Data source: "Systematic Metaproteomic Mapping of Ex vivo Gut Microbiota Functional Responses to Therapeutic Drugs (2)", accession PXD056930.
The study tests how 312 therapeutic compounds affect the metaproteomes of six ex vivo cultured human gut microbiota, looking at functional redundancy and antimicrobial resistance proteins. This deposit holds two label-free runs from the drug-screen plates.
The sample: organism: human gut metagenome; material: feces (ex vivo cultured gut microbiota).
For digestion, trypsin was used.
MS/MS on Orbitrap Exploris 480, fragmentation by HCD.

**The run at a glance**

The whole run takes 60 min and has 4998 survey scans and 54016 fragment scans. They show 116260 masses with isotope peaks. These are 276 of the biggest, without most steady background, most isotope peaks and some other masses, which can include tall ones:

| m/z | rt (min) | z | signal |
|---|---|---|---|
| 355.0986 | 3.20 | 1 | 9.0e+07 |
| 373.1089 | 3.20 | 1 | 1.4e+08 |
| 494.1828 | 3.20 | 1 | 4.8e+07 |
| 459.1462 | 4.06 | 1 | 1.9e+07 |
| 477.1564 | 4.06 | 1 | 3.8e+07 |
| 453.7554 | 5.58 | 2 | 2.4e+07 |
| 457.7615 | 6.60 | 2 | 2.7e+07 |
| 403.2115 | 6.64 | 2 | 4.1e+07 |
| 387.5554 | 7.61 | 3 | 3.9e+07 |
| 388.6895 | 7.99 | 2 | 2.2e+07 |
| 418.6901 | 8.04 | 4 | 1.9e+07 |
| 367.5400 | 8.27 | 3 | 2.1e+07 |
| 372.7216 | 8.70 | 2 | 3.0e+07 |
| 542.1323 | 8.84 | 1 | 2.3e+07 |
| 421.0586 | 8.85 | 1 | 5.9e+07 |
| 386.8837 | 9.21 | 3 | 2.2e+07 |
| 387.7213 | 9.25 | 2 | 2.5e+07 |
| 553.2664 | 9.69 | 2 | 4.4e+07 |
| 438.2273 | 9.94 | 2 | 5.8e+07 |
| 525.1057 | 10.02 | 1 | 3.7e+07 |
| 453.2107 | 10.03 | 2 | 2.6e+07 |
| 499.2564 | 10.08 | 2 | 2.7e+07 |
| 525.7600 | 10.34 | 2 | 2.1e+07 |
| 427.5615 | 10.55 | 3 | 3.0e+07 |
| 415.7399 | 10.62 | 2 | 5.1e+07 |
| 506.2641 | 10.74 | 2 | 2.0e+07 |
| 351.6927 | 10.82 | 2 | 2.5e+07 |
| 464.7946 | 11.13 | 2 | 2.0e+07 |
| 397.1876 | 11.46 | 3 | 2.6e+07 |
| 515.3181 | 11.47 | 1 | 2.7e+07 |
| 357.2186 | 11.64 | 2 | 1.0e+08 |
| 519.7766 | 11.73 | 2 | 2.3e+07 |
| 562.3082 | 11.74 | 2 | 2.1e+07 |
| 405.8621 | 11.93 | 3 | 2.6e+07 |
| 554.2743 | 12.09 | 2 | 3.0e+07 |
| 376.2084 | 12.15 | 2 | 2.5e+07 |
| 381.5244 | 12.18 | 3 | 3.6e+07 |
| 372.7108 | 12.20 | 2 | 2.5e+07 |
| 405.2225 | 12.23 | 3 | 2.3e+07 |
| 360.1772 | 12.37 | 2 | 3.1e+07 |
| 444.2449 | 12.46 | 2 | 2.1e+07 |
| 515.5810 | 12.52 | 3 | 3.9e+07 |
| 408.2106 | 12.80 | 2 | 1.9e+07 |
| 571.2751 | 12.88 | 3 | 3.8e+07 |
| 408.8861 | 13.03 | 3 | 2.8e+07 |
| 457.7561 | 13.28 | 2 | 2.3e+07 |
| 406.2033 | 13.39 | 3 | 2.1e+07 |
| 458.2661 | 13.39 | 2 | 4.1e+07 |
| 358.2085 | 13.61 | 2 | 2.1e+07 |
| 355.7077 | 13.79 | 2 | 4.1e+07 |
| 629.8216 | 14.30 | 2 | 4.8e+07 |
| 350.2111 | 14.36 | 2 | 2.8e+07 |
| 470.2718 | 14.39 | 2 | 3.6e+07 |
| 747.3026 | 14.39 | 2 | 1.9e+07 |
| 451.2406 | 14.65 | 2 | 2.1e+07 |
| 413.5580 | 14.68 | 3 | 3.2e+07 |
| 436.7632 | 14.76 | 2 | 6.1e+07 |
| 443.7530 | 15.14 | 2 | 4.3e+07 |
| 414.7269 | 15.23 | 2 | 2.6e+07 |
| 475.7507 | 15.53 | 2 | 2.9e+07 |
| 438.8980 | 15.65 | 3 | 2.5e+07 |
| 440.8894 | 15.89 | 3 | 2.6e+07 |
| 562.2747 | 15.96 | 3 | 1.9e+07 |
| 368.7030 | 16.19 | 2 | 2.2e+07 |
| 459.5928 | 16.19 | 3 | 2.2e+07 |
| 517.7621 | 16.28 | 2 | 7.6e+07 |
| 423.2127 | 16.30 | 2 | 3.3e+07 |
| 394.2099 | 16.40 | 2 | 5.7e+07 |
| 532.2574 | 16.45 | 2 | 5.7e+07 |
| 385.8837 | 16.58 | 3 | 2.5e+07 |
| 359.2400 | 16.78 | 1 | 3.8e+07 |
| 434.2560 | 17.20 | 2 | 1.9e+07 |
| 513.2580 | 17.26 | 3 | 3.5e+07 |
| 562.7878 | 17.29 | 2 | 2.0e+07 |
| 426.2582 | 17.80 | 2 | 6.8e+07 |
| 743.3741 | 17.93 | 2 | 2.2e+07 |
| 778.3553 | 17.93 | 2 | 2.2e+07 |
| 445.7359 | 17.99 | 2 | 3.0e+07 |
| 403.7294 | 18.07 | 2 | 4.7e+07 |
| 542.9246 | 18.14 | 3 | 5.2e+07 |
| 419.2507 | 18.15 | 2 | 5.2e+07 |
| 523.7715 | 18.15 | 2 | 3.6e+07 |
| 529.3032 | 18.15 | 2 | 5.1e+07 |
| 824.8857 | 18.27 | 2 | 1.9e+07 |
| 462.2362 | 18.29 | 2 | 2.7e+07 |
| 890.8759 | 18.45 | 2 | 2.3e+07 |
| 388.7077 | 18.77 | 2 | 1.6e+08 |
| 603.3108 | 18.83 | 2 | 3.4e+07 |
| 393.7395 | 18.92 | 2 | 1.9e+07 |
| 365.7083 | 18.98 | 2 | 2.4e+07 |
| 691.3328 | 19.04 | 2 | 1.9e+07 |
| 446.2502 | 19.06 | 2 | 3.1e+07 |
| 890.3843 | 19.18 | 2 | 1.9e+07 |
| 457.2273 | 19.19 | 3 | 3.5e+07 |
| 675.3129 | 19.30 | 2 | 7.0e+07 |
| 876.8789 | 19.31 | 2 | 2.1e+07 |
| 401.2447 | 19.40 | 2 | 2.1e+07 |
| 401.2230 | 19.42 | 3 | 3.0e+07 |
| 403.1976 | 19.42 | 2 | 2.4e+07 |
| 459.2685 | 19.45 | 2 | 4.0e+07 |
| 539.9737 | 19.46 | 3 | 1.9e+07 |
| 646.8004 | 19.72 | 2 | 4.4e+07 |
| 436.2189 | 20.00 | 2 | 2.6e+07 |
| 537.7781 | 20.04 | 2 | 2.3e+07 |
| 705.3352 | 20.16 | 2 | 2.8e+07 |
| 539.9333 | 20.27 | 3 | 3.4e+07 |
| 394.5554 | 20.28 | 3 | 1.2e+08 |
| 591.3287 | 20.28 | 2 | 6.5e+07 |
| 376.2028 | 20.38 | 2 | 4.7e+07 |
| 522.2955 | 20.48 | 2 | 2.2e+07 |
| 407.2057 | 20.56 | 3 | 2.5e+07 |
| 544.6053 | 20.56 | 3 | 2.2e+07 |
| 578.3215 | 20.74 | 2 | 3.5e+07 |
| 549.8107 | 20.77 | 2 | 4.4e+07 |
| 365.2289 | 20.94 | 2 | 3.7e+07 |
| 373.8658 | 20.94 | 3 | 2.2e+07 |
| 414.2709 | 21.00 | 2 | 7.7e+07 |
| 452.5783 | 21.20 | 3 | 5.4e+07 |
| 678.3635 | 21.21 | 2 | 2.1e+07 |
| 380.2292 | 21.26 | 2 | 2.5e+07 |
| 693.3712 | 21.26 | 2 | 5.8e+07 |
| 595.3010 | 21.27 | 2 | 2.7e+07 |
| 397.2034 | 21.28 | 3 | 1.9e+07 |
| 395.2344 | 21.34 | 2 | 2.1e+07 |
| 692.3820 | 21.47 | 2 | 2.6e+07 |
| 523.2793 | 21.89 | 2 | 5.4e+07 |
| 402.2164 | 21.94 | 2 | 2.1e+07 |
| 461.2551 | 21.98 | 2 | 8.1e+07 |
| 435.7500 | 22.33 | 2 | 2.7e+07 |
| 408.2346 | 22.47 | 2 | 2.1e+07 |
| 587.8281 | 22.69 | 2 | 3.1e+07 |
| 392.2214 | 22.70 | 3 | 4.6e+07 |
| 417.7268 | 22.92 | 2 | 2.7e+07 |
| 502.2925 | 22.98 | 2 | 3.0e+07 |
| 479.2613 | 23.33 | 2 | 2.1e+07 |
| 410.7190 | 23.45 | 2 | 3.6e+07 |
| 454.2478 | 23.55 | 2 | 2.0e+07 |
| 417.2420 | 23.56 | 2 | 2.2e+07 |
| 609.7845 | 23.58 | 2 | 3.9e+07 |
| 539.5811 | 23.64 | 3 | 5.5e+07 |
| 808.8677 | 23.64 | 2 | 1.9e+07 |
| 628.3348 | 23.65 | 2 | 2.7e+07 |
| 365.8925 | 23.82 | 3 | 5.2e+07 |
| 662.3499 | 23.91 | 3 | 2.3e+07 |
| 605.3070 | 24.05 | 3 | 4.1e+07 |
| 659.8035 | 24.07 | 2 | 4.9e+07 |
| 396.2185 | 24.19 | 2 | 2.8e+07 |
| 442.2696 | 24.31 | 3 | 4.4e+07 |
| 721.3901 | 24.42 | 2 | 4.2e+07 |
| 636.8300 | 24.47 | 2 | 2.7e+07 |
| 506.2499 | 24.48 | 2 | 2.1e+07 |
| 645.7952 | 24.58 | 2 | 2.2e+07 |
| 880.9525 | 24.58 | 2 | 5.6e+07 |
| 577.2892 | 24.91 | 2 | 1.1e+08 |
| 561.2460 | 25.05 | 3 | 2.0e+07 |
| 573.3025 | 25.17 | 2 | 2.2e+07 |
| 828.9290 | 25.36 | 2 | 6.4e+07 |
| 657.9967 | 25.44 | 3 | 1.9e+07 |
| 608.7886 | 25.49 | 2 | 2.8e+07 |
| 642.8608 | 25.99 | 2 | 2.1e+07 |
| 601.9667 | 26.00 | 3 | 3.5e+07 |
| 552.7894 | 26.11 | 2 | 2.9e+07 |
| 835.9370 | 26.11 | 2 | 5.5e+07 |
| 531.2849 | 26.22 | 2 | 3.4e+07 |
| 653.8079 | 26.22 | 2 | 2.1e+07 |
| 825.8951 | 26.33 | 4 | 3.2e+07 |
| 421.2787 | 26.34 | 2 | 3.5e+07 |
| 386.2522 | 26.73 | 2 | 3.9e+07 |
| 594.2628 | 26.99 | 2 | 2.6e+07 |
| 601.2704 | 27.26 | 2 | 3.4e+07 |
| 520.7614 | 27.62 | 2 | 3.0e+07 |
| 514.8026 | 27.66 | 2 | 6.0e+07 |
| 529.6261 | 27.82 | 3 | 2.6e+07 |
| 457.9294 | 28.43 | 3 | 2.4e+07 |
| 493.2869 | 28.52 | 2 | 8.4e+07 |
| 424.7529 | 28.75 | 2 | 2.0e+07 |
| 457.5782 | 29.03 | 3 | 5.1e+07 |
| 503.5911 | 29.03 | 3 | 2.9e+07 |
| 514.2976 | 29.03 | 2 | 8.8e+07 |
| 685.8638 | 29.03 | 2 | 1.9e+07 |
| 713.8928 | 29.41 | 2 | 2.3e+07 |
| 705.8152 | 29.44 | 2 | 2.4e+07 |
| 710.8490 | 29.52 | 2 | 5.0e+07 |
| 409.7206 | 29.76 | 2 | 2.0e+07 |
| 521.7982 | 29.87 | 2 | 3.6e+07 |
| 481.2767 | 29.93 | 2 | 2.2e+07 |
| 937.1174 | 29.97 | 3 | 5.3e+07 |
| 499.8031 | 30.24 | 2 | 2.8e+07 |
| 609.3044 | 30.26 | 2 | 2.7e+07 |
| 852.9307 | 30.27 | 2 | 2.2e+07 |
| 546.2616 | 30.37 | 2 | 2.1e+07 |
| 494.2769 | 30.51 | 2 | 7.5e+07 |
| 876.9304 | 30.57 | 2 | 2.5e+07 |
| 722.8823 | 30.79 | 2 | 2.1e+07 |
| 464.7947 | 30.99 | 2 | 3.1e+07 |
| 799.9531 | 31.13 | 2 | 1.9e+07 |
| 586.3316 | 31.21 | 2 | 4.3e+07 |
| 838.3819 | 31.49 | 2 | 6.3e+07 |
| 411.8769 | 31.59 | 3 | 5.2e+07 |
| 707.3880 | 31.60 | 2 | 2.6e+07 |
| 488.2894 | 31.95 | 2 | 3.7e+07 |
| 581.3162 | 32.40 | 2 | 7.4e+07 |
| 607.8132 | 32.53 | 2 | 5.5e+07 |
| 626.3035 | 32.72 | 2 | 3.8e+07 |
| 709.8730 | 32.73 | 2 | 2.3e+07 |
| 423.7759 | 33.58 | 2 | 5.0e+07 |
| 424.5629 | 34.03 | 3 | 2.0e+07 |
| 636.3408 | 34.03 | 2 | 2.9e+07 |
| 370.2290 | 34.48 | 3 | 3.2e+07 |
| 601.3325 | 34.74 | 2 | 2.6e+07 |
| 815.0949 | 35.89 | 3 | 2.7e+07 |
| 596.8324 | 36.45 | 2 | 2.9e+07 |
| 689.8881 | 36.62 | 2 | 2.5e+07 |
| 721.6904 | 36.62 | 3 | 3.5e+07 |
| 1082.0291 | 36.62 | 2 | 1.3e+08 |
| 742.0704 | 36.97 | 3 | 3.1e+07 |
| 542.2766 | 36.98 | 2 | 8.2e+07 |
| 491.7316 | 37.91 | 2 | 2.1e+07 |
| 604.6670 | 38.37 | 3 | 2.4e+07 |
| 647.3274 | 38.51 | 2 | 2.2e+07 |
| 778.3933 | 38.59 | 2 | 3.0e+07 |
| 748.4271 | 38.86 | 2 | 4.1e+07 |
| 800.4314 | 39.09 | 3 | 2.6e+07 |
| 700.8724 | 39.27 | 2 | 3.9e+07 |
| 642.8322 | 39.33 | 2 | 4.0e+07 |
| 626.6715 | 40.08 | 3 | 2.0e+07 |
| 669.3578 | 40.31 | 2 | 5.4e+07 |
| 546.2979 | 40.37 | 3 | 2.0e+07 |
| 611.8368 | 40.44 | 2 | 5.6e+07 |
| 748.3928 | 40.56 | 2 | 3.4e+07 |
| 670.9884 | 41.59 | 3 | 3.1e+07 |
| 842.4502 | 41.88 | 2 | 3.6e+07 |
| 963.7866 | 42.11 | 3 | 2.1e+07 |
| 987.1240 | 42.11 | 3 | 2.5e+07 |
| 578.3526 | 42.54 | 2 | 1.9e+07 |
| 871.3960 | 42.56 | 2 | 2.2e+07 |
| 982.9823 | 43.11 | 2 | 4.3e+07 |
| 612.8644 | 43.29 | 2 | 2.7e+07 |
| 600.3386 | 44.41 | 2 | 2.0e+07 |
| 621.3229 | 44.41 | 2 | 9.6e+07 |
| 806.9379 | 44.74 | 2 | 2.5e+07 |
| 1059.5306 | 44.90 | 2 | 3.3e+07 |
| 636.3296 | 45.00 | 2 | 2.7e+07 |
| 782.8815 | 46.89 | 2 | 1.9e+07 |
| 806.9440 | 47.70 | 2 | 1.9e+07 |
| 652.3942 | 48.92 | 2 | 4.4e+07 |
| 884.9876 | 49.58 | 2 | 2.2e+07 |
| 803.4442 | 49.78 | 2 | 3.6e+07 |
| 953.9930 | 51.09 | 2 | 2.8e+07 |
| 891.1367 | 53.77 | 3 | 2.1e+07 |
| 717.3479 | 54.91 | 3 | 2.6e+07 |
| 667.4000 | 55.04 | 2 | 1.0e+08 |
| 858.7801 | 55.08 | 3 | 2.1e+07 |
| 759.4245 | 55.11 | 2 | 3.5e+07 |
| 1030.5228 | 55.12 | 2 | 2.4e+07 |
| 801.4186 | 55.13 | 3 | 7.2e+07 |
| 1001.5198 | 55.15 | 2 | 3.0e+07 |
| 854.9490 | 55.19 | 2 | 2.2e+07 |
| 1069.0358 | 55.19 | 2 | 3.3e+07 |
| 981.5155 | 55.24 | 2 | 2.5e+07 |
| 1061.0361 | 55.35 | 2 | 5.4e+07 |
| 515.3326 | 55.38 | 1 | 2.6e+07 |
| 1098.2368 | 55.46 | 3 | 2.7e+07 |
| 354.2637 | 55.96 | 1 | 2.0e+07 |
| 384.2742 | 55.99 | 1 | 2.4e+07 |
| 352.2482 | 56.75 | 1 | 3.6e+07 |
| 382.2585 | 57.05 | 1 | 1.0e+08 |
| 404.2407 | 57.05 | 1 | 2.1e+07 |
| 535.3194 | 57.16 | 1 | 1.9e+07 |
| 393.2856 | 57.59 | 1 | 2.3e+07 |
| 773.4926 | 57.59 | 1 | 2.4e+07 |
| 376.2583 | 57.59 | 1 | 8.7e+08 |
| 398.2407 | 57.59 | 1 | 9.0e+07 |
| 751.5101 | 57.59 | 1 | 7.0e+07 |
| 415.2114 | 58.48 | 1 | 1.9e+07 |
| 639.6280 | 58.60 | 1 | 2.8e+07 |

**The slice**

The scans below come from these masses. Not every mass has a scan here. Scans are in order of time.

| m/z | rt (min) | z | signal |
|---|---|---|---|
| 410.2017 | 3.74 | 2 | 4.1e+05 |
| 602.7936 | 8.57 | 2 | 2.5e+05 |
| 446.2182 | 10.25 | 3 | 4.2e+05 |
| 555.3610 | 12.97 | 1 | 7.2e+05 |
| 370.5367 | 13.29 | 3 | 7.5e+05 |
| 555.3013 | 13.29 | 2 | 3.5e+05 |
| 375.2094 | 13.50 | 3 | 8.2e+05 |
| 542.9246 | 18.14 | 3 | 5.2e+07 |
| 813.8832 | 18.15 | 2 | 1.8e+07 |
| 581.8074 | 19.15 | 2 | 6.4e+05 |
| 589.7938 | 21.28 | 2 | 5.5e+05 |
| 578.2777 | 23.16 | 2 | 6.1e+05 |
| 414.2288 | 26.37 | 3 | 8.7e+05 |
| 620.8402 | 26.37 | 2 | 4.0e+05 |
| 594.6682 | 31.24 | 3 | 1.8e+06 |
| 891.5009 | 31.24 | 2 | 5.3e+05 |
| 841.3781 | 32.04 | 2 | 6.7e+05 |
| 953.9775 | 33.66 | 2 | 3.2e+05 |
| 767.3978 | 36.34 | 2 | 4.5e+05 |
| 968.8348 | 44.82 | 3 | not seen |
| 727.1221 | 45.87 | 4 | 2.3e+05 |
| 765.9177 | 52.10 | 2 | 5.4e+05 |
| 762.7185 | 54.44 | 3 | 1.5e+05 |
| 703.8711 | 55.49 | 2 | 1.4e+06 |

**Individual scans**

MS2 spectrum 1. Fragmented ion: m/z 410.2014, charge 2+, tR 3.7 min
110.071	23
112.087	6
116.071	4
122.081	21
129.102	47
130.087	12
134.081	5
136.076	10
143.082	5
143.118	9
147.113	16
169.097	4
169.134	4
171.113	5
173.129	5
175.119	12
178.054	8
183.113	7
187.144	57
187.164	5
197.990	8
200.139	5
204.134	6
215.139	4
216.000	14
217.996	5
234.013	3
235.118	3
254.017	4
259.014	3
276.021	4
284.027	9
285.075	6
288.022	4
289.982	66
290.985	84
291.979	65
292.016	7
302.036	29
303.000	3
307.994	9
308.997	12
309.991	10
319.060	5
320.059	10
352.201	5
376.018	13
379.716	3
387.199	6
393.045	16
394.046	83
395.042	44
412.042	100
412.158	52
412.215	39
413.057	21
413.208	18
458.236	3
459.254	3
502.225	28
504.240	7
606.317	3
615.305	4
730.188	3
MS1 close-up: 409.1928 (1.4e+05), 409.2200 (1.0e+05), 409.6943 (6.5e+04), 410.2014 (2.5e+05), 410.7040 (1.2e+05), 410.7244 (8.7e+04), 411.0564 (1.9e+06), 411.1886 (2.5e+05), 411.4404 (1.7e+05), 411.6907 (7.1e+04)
Potential peptides: none found

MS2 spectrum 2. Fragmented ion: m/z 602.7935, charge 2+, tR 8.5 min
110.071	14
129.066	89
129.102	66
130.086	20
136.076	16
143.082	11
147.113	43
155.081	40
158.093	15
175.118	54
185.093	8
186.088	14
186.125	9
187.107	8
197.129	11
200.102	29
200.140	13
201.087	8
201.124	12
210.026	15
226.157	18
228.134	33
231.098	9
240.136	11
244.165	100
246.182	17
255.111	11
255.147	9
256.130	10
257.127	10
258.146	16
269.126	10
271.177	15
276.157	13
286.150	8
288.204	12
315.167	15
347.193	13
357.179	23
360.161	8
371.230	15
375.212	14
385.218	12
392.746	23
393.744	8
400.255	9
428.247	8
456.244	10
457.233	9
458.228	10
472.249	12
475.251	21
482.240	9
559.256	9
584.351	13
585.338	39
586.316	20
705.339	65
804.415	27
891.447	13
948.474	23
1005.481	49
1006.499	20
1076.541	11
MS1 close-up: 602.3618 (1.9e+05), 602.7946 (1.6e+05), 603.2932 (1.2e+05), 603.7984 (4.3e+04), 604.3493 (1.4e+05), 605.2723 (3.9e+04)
Potential peptides:
* GAAGGSVTEQAEK: 0.99
Ion assignments: 147.11 [y1]; 276.16 [y2]; 347.19 [y3]; 475.25 [y4]; 705.34 [y6]; 804.42 [y7]; 891.45 [y8]; 948.47 [y9]; 1005.48 [y10]; 1076.54 [y11]; 129.07 [b2]; 200.10 [b3]; 257.13 [b4]; 129.10 [y1-H2O]; 130.09 [y1-NH3]; 258.15 [y2-H2O]; 457.23 [y4-H2O]; 458.23 [y4-NH3]; 482.24 [b7-H2O]; 186.09 [internal-AGG]

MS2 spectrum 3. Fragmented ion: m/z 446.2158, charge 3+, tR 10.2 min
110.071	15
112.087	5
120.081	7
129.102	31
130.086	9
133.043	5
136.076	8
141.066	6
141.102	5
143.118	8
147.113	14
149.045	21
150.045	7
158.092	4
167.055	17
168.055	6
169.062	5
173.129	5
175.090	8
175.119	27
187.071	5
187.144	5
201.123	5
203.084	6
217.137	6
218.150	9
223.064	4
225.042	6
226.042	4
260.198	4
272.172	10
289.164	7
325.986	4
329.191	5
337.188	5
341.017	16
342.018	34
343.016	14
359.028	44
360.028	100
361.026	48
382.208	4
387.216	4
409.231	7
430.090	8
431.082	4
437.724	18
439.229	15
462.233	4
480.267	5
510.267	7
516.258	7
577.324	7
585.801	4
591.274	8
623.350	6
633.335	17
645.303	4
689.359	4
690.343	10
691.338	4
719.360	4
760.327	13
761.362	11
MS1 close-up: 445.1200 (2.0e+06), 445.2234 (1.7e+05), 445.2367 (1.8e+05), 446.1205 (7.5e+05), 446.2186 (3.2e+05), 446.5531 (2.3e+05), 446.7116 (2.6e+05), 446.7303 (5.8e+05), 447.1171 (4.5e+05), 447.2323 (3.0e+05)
Potential peptides:
* RMVEEDPAHPR: 0.90
Ion assignments: 175.12 [y1]; 272.17 [y2]; 409.23 [y3]; 480.27 [y4]; 577.32 [y5]; 289.16 [y5(2+)]; 387.22 [b3]; 516.26 [b4]; 645.30 [b5]; 760.33 [b6]; 158.09 [y1-NH3]; 110.07 [imm H]; 112.09 [imm R-NH3]

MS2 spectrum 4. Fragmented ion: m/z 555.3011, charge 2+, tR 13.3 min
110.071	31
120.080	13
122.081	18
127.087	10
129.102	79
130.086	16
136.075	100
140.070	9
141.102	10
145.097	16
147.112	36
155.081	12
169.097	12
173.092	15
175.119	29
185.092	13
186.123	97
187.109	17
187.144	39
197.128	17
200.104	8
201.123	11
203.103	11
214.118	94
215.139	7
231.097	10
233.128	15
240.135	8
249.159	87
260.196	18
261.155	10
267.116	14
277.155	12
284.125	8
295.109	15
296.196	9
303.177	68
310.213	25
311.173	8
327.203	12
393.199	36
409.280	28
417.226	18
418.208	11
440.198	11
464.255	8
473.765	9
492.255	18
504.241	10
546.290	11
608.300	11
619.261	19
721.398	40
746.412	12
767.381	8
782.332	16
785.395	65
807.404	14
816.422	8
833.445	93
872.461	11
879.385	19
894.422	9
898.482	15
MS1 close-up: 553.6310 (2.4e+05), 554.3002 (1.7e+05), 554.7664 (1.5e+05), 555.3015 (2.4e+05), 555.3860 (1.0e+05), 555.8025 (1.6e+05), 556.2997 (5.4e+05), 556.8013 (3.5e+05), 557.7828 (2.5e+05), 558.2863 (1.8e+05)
Potential peptides:
* YISSLKDQR: 0.99
Ion assignments: 175.12 [y1]; 303.18 [y2]; 418.21 [y3]; 546.29 [y4]; 746.41 [y6]; 833.45 [y7]; 417.23 [y7(2+)]; 473.77 [y8(2+)]; 277.16 [b2]; 816.42 [y7-NH3]; 249.16 [a2]; 136.08 [imm Y]
Likely co-fragmented peptide: NVIPSHAVM[Oxidation]K (2+), giving 147.11 [y1]; 214.12 [b2]; 327.20 [b3]; 464.26 [y4]; 785.40 [y7]; 898.48 [y8]

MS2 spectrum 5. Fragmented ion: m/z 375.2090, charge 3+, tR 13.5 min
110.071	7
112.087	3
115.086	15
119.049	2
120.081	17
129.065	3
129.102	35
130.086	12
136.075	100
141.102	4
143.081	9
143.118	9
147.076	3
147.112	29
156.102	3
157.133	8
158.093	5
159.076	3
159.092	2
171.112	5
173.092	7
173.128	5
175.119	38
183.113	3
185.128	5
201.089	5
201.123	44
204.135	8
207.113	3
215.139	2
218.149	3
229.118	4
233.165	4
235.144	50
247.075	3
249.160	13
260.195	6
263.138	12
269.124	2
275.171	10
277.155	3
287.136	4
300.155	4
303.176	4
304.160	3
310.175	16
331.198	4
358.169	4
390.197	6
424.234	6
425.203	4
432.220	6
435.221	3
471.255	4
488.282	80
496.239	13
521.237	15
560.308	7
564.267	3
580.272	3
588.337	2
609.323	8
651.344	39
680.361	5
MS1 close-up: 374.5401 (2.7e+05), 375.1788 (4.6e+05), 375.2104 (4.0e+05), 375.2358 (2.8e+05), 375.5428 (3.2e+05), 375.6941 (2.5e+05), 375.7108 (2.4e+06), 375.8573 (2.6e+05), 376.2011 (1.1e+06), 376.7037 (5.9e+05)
Potential peptides: unknown

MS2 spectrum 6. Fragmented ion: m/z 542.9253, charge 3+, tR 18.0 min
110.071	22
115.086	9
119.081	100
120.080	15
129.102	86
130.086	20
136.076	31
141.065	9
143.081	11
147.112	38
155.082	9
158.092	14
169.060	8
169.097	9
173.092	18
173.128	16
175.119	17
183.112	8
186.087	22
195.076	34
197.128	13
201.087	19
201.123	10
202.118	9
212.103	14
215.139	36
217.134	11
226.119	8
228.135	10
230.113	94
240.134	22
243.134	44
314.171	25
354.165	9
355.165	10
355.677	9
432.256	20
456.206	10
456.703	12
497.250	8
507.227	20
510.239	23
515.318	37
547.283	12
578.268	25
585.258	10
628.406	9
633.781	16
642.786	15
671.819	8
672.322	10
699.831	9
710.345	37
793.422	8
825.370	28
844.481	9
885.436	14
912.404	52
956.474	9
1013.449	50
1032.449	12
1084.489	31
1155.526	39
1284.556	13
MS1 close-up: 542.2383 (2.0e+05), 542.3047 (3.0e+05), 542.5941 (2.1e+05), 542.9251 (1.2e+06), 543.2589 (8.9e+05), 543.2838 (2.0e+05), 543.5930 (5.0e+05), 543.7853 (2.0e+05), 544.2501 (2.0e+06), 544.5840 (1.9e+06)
Potential peptides:
* TQIEAATSDYDREK: 0.99
Ion assignments: 147.11 [y1]; 432.26 [y3]; 547.28 [y4]; 710.35 [y5]; 355.68 [y5(2+)]; 825.37 [y6]; 912.40 [y7]; 456.70 [y7(2+)]; 1013.45 [y8]; 507.23 [y8(2+)]; 1084.49 [y9]; 1155.53 [y10]; 578.27 [y10(2+)]; 1284.56 [y11]; 642.79 [y11(2+)]; 230.11 [b2]; 129.10 [y1-H2O]; 130.09 [y1-NH3]; 633.78 [y11-H2O(2+)]; 212.10 [b2-H2O]; 202.12 [a2]; 115.09 [internal-AA-CO]; 143.08 [internal-AA]; 155.08 [internal-AT-H2O]; 173.09 [internal-AT]; 201.09 [internal-EA]; 215.14 [internal-IE-CO]; 243.13 [internal-IE]; 314.17 [internal-IEA]; 136.08 [imm Y]

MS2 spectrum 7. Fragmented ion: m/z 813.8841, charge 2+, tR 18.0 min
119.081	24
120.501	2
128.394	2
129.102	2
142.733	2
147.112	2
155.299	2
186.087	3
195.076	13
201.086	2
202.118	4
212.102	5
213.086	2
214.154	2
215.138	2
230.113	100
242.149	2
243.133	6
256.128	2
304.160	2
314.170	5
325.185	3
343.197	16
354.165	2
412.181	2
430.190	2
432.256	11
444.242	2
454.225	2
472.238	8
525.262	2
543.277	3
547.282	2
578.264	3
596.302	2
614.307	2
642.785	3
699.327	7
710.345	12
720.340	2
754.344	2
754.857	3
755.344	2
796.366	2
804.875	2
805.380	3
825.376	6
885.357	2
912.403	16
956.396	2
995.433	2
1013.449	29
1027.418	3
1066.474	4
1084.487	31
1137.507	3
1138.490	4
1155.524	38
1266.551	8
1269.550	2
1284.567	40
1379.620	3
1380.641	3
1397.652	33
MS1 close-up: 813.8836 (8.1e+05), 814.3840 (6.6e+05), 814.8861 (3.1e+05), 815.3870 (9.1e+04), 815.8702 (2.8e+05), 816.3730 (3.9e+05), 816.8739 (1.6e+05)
Same neutral mass as scan 6, at another charge and at about the same time. Shared peaks include scan 6's y6, y7, y8, y9, y10, y10(2+), y11 and y11(2+).
Potential peptides:
* TQIEAATSDYDREK: 0.99
Ion assignments: 147.11 [y1]; 432.26 [y3]; 547.28 [y4]; 710.35 [y5]; 825.38 [y6]; 912.40 [y7]; 1013.45 [y8]; 1084.49 [y9]; 1155.52 [y10]; 578.26 [y10(2+)]; 1284.57 [y11]; 642.79 [y11(2+)]; 1397.65 [y12]; 699.33 [y12(2+)]; 230.11 [b2]; 343.20 [b3]; 472.24 [b4]; 543.28 [b5]; 614.31 [b6]; 129.10 [y1-H2O]; 995.43 [y8-H2O]; 1066.47 [y9-H2O]; 1137.51 [y10-H2O]; 1138.49 [y10-NH3]; 1266.55 [y11-H2O]; 754.34 [y13-H2O(2+)]; 212.10 [b2-H2O]; 213.09 [b2-NH3]; 325.19 [b3-H2O]; 454.23 [b4-H2O]; 525.26 [b5-H2O]; 596.30 [b6-H2O]; 202.12 [a2]; 444.24 [a4]; 804.88 [precursor-H2O(2+)]; 201.09 [internal-EA]; 214.15 [internal-QI-CO]; 215.14 [internal-IE-CO]; 242.15 [internal-QI]; 243.13 [internal-IE]; 314.17 [internal-IEA]; 805.38 [precursor-H2O(2+) iso1]

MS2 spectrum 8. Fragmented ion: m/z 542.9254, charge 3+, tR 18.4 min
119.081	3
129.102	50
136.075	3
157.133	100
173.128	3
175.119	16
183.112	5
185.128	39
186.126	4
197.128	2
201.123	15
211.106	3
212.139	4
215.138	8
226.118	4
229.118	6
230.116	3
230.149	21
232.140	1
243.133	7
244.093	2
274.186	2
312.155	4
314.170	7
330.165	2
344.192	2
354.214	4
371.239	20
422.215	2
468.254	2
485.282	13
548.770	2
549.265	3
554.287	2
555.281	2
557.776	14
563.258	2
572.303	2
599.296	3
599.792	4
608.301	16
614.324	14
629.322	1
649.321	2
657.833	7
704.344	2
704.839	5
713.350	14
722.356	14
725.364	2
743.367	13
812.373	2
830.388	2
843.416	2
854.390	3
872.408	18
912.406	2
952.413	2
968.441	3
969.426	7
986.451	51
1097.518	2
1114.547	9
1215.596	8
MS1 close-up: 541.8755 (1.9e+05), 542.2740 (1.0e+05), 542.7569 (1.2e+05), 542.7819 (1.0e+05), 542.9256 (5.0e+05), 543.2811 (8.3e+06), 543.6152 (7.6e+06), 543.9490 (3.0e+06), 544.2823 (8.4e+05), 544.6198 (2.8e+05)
Potential peptides:
* TQIEAATSDYDREK: 0.55
Ion assignments: 912.41 [y7]; 230.12 [b2]; 614.32 [b6]; 129.10 [y1-H2O]; 136.08 [imm Y]
Likely co-fragmented peptide: ALEVTKNEEENPVR (3+), giving 175.12 [y1]; 185.13 [b2]; 274.19 [y2]; 314.17 [b3]; 371.24 [y3]; 485.28 [y4]; 743.37 [y6]; 872.41 [y7]; 986.45 [y8]; 1114.55 [y9]; 1215.60 [y10]

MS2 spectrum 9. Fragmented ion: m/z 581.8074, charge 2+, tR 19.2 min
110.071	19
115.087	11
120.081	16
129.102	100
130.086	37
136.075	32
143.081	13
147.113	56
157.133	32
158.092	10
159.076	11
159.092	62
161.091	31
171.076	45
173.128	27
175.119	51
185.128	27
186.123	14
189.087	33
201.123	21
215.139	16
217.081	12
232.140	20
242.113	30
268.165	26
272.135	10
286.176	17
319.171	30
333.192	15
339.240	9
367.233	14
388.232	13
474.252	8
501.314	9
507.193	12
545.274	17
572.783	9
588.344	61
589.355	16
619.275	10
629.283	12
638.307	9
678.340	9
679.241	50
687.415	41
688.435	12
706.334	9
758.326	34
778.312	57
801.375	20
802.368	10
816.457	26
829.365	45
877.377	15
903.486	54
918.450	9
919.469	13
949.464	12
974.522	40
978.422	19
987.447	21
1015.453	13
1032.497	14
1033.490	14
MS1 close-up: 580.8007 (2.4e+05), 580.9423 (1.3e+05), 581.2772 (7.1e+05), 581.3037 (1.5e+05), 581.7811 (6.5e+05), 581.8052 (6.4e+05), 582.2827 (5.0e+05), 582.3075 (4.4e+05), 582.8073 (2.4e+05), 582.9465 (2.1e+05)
Potential peptides:
* TSASEVSIVNR: 0.99
Ion assignments: 175.12 [y1]; 388.23 [y3]; 501.31 [y4]; 588.34 [y5]; 687.42 [y6]; 816.46 [y7]; 903.49 [y8]; 974.52 [y9]; 189.09 [b2]; 158.09 [y1-NH3]; 272.14 [y2-NH3]; 171.08 [b2-H2O]; 242.11 [b3-H2O]; 161.09 [a2]

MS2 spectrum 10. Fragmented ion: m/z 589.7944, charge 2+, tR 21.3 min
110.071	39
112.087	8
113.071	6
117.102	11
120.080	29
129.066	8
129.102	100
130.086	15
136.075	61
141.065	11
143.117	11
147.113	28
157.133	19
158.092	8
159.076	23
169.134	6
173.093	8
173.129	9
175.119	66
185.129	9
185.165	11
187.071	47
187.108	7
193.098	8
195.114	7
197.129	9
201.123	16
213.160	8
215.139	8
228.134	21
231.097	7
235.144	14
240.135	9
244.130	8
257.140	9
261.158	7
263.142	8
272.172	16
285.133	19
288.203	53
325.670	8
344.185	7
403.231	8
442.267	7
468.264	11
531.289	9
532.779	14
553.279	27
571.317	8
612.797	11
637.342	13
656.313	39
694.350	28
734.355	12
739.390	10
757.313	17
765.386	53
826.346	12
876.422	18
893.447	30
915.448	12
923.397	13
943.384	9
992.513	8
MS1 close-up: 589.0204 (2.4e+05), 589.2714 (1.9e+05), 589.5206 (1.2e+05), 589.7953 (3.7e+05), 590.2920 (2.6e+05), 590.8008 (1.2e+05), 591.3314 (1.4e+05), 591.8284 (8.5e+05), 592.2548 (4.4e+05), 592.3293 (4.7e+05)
Potential peptides:
* GEVQAYQDIR: 0.99
Ion assignments: 175.12 [y1]; 288.20 [y2]; 403.23 [y3]; 531.29 [y4]; 694.35 [y5]; 765.39 [y6]; 893.45 [y7]; 992.51 [y8]; 187.07 [b2]; 158.09 [y1-NH3]; 876.42 [y7-NH3]; 159.08 [a2]; 112.09 [imm R-NH3]; 136.08 [imm Y]

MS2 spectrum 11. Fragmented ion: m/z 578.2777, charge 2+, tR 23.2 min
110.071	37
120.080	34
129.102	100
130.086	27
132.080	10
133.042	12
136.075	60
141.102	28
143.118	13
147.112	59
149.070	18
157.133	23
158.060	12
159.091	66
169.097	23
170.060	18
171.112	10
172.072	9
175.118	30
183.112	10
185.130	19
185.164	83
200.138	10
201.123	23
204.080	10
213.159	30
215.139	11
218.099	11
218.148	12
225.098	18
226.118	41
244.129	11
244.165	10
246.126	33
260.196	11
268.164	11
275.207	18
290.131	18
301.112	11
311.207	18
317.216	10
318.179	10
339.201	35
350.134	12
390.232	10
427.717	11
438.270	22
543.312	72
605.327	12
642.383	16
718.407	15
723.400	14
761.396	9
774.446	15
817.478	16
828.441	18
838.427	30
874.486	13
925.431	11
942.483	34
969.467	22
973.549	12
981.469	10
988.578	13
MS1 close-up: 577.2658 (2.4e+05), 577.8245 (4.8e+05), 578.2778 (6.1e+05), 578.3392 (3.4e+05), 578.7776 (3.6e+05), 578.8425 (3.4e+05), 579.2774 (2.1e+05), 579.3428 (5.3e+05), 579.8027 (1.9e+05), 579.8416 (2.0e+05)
Potential peptides:
* WMDYAVDKK: 0.95
Ion assignments: 147.11 [y1]; 275.21 [y2]; 390.23 [y3]; 723.40 [y6]; 838.43 [y7]; 969.47 [y8]; 129.10 [y1-H2O]; 130.09 [y1-NH3]; 543.31 [y5-NH3]; 290.13 [a2]; 350.13 [internal-DYA]; 136.08 [imm Y]; 159.09 [imm W]
Likely co-fragmented peptide: IVNGEVPEGLK (2+), giving 213.16 [b2]; 260.20 [y2]; 317.22 [y3]; 642.38 [y6]; 828.44 [y8]; 942.48 [y9]

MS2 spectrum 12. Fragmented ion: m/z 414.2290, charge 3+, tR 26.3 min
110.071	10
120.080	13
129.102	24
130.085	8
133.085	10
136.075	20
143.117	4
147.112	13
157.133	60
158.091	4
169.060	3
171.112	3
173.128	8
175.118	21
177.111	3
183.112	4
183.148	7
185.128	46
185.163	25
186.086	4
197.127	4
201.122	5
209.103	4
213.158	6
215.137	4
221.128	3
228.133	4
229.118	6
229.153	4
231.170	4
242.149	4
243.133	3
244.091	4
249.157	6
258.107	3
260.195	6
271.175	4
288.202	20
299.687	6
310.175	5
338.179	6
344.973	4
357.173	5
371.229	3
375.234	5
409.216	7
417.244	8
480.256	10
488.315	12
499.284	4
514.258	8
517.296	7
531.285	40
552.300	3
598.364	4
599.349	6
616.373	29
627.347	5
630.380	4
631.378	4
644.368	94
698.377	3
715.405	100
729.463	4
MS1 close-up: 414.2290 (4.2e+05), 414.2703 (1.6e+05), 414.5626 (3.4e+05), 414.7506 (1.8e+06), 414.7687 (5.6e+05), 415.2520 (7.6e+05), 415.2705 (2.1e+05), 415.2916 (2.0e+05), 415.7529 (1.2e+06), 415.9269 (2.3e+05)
Potential peptides:
* TVHAAMLEQLK: 0.90
Ion assignments: 147.11 [y1]; 260.20 [y2]; 517.30 [y4]; 630.38 [y5]; 201.12 [b2]; 338.18 [b3]; 409.22 [b4]; 480.26 [b5]; 129.10 [y1-H2O]; 130.09 [y1-NH3]; 371.23 [y3-NH3]; 499.28 [y4-H2O]; 183.11 [b2-H2O]; 173.13 [a2]; 110.07 [imm H]

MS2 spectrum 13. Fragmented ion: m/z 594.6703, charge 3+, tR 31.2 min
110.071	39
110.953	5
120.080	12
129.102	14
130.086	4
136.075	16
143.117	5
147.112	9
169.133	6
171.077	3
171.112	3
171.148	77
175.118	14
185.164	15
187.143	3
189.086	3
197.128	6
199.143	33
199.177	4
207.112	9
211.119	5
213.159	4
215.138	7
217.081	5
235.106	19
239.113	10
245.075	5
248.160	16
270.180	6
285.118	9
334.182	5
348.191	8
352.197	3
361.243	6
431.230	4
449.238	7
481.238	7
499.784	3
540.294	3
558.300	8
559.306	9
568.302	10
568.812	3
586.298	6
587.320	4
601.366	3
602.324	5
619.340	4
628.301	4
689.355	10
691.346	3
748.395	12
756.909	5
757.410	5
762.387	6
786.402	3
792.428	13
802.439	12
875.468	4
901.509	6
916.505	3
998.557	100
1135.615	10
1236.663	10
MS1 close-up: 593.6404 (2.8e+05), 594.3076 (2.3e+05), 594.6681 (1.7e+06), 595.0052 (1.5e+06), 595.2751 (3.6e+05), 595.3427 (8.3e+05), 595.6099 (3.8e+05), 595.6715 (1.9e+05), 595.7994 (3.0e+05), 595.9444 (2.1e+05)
Potential peptides:
* VVAYITHPVLSGAAVER: 0.99
Ion assignments: 175.12 [y1]; 602.32 [y6]; 689.36 [y7]; 802.44 [y8]; 901.51 [y9]; 998.56 [y10]; 499.78 [y10(2+)]; 1135.62 [y11]; 1236.66 [y12]; 756.91 [y14(2+)]; 792.43 [y15(2+)]; 199.14 [b2]; 270.18 [b3]; 559.31 [y11-H2O(2+)]; 748.40 [y14-NH3(2+)]; 171.15 [a2]; 143.12 [internal-VA-CO]; 169.13 [internal-PV-CO]; 171.11 [internal-VA]; 185.16 [internal-VL-CO]; 187.14 [internal-IT-CO]; 197.13 [internal-PV]; 207.11 [internal-AY-CO]; 211.12 [internal-TH-CO]; 213.16 [internal-VL]; 215.14 [internal-IT]; 235.11 [internal-AY]; 239.11 [internal-TH]; 348.19 [internal-AYI]; 352.20 [internal-ITH]; 449.24 [internal-AYIT]; 110.07 [imm H]; 136.08 [imm Y]; 757.41 [y14(2+) iso1]

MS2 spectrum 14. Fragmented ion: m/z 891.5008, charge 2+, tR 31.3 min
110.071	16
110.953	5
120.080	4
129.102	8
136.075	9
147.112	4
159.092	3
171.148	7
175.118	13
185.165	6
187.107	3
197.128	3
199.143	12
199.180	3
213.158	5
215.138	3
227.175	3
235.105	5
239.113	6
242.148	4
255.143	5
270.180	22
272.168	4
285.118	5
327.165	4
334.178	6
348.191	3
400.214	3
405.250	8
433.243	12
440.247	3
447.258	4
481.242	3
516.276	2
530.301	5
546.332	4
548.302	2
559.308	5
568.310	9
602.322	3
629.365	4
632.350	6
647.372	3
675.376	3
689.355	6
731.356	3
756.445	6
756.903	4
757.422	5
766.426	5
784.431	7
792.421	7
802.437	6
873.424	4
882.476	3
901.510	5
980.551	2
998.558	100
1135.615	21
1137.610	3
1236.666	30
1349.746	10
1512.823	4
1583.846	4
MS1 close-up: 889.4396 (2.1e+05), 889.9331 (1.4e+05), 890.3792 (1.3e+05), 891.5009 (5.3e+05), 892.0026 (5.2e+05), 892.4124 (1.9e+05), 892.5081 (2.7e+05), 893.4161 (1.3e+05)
Same neutral mass as scan 13, in a different charge state and at about the same time. Shared peaks include scan 13's y7, y8, y9, y10, y11, y12, y14(2+) and y15(2+).
Potential peptides:
* VVAYITHPVLSGAAVER: 0.99
Ion assignments: 175.12 [y1]; 602.32 [y6]; 689.36 [y7]; 802.44 [y8]; 901.51 [y9]; 998.56 [y10]; 1135.62 [y11]; 568.31 [y11(2+)]; 1236.67 [y12]; 1349.75 [y13]; 675.38 [y13(2+)]; 756.90 [y14(2+)]; 1583.85 [y15]; 792.42 [y15(2+)]; 199.14 [b2]; 270.18 [b3]; 433.24 [b4]; 647.37 [b6]; 784.43 [b7]; 980.55 [b9]; 559.31 [y11-H2O(2+)]; 629.37 [b6-H2O]; 766.43 [b7-H2O]; 171.15 [a2]; 405.25 [a4]; 185.17 [internal-VL-CO]; 197.13 [internal-PV]; 213.16 [internal-VL]; 215.14 [internal-IT]; 235.11 [internal-AY]; 239.11 [internal-TH]; 242.15 [internal-AAV]; 348.19 [internal-AYI]; 447.26 [internal-VAYI]; 110.07 [imm H]; 136.08 [imm Y]

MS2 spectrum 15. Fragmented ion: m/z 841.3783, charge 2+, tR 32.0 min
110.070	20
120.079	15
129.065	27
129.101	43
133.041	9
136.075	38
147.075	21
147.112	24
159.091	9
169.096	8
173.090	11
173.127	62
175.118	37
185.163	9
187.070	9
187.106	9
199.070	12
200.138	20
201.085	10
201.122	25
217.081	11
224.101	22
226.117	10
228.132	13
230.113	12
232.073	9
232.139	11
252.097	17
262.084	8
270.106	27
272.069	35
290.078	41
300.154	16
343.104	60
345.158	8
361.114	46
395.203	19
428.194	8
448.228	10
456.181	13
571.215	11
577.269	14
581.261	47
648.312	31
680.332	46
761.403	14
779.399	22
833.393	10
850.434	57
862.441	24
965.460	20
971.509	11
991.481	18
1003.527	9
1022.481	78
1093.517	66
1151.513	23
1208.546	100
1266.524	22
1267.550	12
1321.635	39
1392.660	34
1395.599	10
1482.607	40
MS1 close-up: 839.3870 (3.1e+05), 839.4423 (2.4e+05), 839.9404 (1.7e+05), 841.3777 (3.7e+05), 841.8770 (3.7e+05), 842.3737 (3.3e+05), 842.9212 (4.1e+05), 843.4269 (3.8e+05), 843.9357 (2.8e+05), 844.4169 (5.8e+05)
Potential peptides:
* EC[Carbamidomethyl]ALDAGDAVVGEYGR: 0.99
Ion assignments: 175.12 [y1]; 232.14 [y2]; 395.20 [y3]; 581.26 [y5]; 680.33 [y6]; 779.40 [y7]; 850.43 [y8]; 965.46 [y9]; 1022.48 [y10]; 1093.52 [y11]; 1208.55 [y12]; 1321.64 [y13]; 1392.66 [y14]; 290.08 [b2]; 361.11 [b3]; 272.07 [b2-H2O]; 343.10 [b3-H2O]; 571.22 [b5-H2O]; 262.08 [a2]; 129.07 [internal-AG]; 187.07 [internal-DA]; 232.07 [internal-C[Carbamidomethyl]A]; 300.15 [internal-ALD]; 345.16 [internal-C[Carbamidomethyl]AL]; 133.04 [imm C(cam)]; 136.08 [imm Y]

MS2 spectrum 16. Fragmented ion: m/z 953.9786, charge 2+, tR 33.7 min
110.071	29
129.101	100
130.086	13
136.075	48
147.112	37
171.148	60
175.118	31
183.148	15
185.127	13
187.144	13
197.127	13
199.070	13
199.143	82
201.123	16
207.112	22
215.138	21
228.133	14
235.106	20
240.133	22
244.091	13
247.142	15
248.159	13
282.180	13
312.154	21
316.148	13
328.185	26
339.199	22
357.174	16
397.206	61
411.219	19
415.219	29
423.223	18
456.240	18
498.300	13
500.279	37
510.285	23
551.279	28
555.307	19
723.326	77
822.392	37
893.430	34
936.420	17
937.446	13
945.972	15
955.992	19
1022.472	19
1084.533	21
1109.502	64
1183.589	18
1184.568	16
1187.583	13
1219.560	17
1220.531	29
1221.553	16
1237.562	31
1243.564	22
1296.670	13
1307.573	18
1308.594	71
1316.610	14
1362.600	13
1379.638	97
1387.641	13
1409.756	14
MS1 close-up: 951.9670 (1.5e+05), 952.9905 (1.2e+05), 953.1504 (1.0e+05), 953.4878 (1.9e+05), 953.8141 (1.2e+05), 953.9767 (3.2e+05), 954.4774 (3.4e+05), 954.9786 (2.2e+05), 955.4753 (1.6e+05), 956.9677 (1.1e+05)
Potential peptides:
* VVESIAAQSEAVGDQFEK: 0.99
Ion assignments: 147.11 [y1]; 423.22 [y3]; 551.28 [y4]; 723.33 [y6]; 822.39 [y7]; 893.43 [y8]; 1022.47 [y9]; 1109.50 [y10]; 1237.56 [y11]; 1308.59 [y12]; 1379.64 [y13]; 199.14 [b2]; 328.19 [b3]; 415.22 [b4]; 129.10 [y1-H2O]; 130.09 [y1-NH3]; 1219.56 [y11-H2O]; 1220.53 [y11-NH3]; 1362.60 [y13-NH3]; 397.21 [b4-H2O]; 510.29 [b5-H2O]; 171.15 [a2]; 185.13 [internal-IA]; 201.12 [internal-SI]; 228.13 [internal-AVG]; 244.09 [internal-DQ]; 316.15 [internal-VES]; 357.17 [internal-EAVG]

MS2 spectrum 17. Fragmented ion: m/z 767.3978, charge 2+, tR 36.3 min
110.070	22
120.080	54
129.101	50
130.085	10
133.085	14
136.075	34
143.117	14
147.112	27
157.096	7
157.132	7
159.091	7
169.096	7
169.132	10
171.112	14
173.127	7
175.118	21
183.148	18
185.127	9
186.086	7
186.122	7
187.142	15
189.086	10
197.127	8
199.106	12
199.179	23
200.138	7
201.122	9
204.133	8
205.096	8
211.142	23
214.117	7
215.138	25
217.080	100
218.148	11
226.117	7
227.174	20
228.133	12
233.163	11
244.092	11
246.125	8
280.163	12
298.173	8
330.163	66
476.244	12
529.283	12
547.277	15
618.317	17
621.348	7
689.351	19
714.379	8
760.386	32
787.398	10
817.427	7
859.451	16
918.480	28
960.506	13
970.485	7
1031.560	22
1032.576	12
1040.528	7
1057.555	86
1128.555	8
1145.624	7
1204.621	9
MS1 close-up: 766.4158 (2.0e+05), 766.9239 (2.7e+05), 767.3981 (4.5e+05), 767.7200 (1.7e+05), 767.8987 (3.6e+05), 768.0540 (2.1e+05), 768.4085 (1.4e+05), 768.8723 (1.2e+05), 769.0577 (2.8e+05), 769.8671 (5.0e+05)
Potential peptides:
* SELFPTVAAAASNAGK: 0.99
Ion assignments: 147.11 [y1]; 204.13 [y2]; 476.24 [y5]; 547.28 [y6]; 618.32 [y7]; 689.35 [y8]; 760.39 [y9]; 859.45 [y10]; 960.51 [y11]; 1057.56 [y12]; 529.28 [y12(2+)]; 1204.62 [y13]; 217.08 [b2]; 330.16 [b3]; 129.10 [y1-H2O]; 130.09 [y1-NH3]; 186.12 [y2-H2O]; 1040.53 [b11-H2O]; 189.09 [a2]; 143.12 [internal-VA-CO]; 171.11 [internal-VA]; 173.13 [internal-TV-CO]; 186.09 [internal-NA]; 199.11 [internal-PT]; 201.12 [internal-TV]; 214.12 [internal-AAA]; 280.16 [internal-PTV-H2O]; 298.17 [internal-PTV]; 120.08 [imm F]

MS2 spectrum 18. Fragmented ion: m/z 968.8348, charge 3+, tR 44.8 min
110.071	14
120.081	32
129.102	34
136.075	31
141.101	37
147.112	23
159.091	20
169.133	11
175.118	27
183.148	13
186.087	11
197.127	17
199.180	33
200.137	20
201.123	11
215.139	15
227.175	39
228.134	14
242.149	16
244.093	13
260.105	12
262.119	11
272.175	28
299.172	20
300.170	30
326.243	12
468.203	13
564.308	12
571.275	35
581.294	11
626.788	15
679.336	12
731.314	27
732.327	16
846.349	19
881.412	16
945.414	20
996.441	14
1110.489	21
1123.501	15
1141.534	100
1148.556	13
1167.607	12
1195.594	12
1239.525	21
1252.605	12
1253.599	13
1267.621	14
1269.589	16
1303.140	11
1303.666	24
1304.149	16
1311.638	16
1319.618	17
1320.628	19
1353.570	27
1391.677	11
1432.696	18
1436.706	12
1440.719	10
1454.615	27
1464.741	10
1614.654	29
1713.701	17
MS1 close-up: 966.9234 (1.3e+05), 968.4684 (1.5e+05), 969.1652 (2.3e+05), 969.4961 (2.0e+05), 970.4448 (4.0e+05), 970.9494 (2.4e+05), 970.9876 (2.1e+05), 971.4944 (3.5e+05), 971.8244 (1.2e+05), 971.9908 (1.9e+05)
Potential peptides:
* LWTNGPIADKLQQGLQPVVDHATC[Carbamidomethyl]SR: 0.90
Ion assignments: 175.12 [y1]; 262.12 [y4(2+)]; 731.31 [y6]; 846.35 [y7]; 945.41 [y8]; 1141.53 [y10]; 571.28 [y10(2+)]; 1269.59 [y11]; 1195.59 [y22(2+)]; 1252.61 [y23(2+)]; 1303.14 [y24(2+)]; 300.17 [b2]; 1123.50 [y10-H2O]; 626.79 [y11-NH3(2+)]; 272.18 [a2]; 110.07 [imm H]; 159.09 [imm W]

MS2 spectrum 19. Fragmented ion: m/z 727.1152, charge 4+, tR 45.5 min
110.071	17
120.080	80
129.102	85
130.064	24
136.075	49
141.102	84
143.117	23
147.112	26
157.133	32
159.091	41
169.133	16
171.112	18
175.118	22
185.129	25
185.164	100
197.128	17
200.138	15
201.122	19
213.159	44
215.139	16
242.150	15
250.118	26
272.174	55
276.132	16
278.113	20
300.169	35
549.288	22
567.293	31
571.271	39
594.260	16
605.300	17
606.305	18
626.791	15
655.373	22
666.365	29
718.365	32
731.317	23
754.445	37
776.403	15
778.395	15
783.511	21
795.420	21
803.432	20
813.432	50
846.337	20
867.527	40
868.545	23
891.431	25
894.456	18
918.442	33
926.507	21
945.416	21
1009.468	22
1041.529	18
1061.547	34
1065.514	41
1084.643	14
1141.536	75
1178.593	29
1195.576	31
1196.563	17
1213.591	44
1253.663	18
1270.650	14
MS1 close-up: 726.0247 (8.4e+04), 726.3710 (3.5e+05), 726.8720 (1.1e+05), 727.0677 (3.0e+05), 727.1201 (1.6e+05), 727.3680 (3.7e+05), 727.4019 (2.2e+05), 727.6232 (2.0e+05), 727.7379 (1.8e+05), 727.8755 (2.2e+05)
Compared with scan 18, this peptide measures about 0.95 Da heavier. The peaks in common include scan 18's b2, y1, y6, y7, y8, y10 and y10(2+).
Potential peptides:
* LWTN[Deamidated]GPIADKLQQGLQPVVDHATC[Carbamidomethyl]SR: 0.80
Ion assignments: 175.12 [y1]; 594.26 [y5]; 731.32 [y6]; 846.34 [y7]; 945.42 [y8]; 1141.54 [y10]; 571.27 [y10(2+)]; 778.40 [y21(3+)]; 300.17 [b2]; 549.29 [b10(2+)]; 626.79 [y11-NH3(2+)]; 272.17 [a2]; 110.07 [imm H]; 159.09 [imm W]

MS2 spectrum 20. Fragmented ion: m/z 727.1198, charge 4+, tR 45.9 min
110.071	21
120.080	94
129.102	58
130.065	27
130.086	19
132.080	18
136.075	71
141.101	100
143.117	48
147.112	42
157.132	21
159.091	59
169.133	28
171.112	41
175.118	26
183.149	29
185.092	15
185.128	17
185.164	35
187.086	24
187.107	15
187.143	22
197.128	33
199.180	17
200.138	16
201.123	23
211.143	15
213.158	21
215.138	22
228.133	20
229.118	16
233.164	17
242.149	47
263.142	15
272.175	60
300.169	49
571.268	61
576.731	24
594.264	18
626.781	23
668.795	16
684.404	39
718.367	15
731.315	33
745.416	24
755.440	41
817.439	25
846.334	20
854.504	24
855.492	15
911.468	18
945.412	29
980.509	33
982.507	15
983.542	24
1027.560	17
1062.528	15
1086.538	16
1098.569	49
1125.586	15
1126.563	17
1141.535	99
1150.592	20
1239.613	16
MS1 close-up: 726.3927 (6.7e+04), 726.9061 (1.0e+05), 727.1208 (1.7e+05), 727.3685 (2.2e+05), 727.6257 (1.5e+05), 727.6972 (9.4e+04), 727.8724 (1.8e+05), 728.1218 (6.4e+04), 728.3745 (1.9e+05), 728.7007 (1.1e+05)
Potential peptides:
* LWTN[Deamidated]GPIADKLQQGLQPVVDHATC[Carbamidomethyl]SR: 0.40
* LWTNGPIADKLQQGLQ[Deamidated]PVVDHATC[Carbamidomethyl]SR: 0.05
* LWTNGPIADKLQQ[Deamidated]GLQPVVDHATC[Carbamidomethyl]SR: 0.05
* LWTNGPIADKLQ[Deamidated]QGLQPVVDHATC[Carbamidomethyl]SR: 0.05
Too few site-determining ions to place the modification firmly.
Ion assignments under the best match: 175.12 [y1]; 594.26 [y5]; 731.32 [y6]; 945.41 [y8]; 1141.54 [y10]; 571.27 [y10(2+)]; 300.17 [b2]; 626.78 [y11-NH3(2+)]; 272.18 [a2]; 110.07 [imm H]; 159.09 [imm W]

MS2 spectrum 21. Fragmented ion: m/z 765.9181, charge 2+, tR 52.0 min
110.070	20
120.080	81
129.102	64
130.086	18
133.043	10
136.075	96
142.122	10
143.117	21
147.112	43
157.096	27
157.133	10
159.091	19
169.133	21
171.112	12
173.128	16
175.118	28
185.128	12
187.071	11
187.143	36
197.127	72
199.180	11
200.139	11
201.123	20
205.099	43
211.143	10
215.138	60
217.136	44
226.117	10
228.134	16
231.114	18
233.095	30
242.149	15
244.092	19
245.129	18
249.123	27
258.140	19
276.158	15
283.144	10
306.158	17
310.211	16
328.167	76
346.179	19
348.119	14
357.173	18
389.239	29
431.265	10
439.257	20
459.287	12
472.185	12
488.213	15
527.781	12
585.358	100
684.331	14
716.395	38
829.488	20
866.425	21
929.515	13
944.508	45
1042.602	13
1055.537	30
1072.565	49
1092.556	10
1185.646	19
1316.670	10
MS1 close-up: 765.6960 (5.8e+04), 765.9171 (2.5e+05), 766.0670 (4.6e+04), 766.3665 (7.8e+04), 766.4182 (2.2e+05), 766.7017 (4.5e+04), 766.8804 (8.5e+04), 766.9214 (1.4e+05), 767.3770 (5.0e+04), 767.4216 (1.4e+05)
Potential peptides:
* ITMIQDIMPVLEK: 0.99
Ion assignments: 147.11 [y1]; 276.16 [y2]; 389.24 [y3]; 585.36 [y5]; 716.40 [y6]; 829.49 [y7]; 944.51 [y8]; 1072.57 [y9]; 1185.65 [y10]; 1316.67 [y11]; 215.14 [b2]; 346.18 [b3]; 129.10 [y1-H2O]; 130.09 [y1-NH3]; 258.14 [y2-H2O]; 1055.54 [y9-NH3]; 527.78 [y9-H2O(2+)]; 197.13 [b2-H2O]; 328.17 [b3-H2O]; 684.33 [b6-H2O]; 187.14 [a2]; 205.10 [internal-TM-CO]; 217.14 [internal-MI-CO]; 233.10 [internal-TM]; 242.15 [internal-IQ]; 244.09 [internal-QD]; 245.13 [internal-MI]; 310.21 [internal-PVL]; 357.17 [internal-IQD]; 488.21 [internal-MIQD]

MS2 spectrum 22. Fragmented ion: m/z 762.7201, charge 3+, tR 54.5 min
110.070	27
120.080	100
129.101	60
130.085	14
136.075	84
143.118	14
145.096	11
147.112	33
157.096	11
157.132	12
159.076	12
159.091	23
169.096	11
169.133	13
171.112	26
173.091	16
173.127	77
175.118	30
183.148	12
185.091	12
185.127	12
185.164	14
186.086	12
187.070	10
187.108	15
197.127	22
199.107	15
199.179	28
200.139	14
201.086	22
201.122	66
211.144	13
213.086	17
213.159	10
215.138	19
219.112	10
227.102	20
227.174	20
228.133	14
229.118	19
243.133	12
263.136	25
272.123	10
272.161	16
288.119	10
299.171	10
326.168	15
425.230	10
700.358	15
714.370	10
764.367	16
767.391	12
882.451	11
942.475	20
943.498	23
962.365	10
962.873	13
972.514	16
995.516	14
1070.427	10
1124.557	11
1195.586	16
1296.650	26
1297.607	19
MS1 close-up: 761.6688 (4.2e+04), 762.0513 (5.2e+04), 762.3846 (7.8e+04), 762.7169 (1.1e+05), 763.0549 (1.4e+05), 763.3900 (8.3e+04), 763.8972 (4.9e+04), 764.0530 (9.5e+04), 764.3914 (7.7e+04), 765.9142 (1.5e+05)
Potential peptides:
* SLAESFAANVTAELDNAGLAHGK: 0.90
Ion assignments: 147.11 [y1]; 882.45 [y9]; 995.52 [y10]; 1124.56 [y11]; 1195.59 [y12]; 1296.65 [y13]; 201.12 [b2]; 272.16 [b3]; 129.10 [y1-H2O]; 130.09 [y1-NH3]; 187.11 [y2-NH3]; 173.13 [a2]; 288.12 [internal-AES]; 110.07 [imm H]; 120.08 [imm F]

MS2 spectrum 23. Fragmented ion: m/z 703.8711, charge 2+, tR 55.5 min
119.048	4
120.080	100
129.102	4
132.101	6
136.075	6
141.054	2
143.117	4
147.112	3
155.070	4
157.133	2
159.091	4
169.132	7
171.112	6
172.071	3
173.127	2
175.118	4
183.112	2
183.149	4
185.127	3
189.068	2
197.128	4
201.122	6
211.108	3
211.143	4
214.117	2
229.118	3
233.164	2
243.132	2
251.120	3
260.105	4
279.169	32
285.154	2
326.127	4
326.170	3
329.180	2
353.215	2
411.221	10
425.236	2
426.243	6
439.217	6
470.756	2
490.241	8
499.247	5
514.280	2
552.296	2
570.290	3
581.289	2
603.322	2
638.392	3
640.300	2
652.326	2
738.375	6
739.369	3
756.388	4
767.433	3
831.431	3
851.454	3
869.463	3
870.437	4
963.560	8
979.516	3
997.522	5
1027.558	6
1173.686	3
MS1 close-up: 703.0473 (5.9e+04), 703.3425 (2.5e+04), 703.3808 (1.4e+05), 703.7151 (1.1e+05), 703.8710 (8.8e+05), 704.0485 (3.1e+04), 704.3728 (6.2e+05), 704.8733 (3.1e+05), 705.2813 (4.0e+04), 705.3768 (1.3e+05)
Potential peptides:
* VALENAASIAGMFL: 0.99
Ion assignments: 132.10 [y1]; 279.17 [y2]; 738.38 [y7]; 171.11 [b2]; 756.39 [b8]; 869.46 [b9]; 997.52 [b11]; 581.29 [b6-NH3]; 652.33 [b7-NH3]; 739.37 [b8-NH3]; 851.45 [b9-H2O]; 979.52 [b11-H2O]; 143.12 [a2]; 157.13 [internal-AL-CO]; 173.13 [internal-SI-CO]; 183.11 [internal-SI-H2O]; 185.13 [internal-AL]; 189.07 [internal-GM]; 201.12 [internal-SI]; 243.13 [internal-LE]; 260.11 [internal-AGM]; 329.18 [internal-SIAG]; 120.08 [imm F]

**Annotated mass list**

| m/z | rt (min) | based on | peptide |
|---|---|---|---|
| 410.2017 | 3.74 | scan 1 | unknown |
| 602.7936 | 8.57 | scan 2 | GAAGGSVTEQAEK |
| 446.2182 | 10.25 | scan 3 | RMVEEDPAHPR |
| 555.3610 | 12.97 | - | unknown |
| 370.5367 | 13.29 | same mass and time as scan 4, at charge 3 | YISSLKDQR |
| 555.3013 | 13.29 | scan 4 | YISSLKDQR |
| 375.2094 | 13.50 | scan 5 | unknown |
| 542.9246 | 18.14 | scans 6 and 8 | TQIEAATSDYDREK |
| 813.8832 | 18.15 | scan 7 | TQIEAATSDYDREK |
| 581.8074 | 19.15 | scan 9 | TSASEVSIVNR |
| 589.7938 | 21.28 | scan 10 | GEVQAYQDIR |
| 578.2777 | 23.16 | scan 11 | WMDYAVDKK |
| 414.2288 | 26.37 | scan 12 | TVHAAMLEQLK |
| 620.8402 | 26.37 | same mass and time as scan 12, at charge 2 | TVHAAMLEQLK |
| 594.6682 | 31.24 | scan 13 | VVAYITHPVLSGAAVER |
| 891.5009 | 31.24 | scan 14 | VVAYITHPVLSGAAVER |
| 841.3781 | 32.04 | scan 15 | EC[Carbamidomethyl]ALDAGDAVVGEYGR |
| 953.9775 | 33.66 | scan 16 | VVESIAAQSEAVGDQFEK |
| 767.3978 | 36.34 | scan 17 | SELFPTVAAAASNAGK |
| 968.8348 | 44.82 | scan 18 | LWTNGPIADKLQQGLQPVVDHATC[Carbamidomethyl]SR |
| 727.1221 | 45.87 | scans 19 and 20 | LWTN[Deamidated]GPIADKLQQGLQPVVDHATC[Carbamidomethyl]SR (uncertain) |
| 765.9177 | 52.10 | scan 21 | ITMIQDIMPVLEK |
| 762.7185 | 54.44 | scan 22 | SLAESFAANVTAELDNAGLAHGK |
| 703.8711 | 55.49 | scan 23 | VALENAASIAGMFL |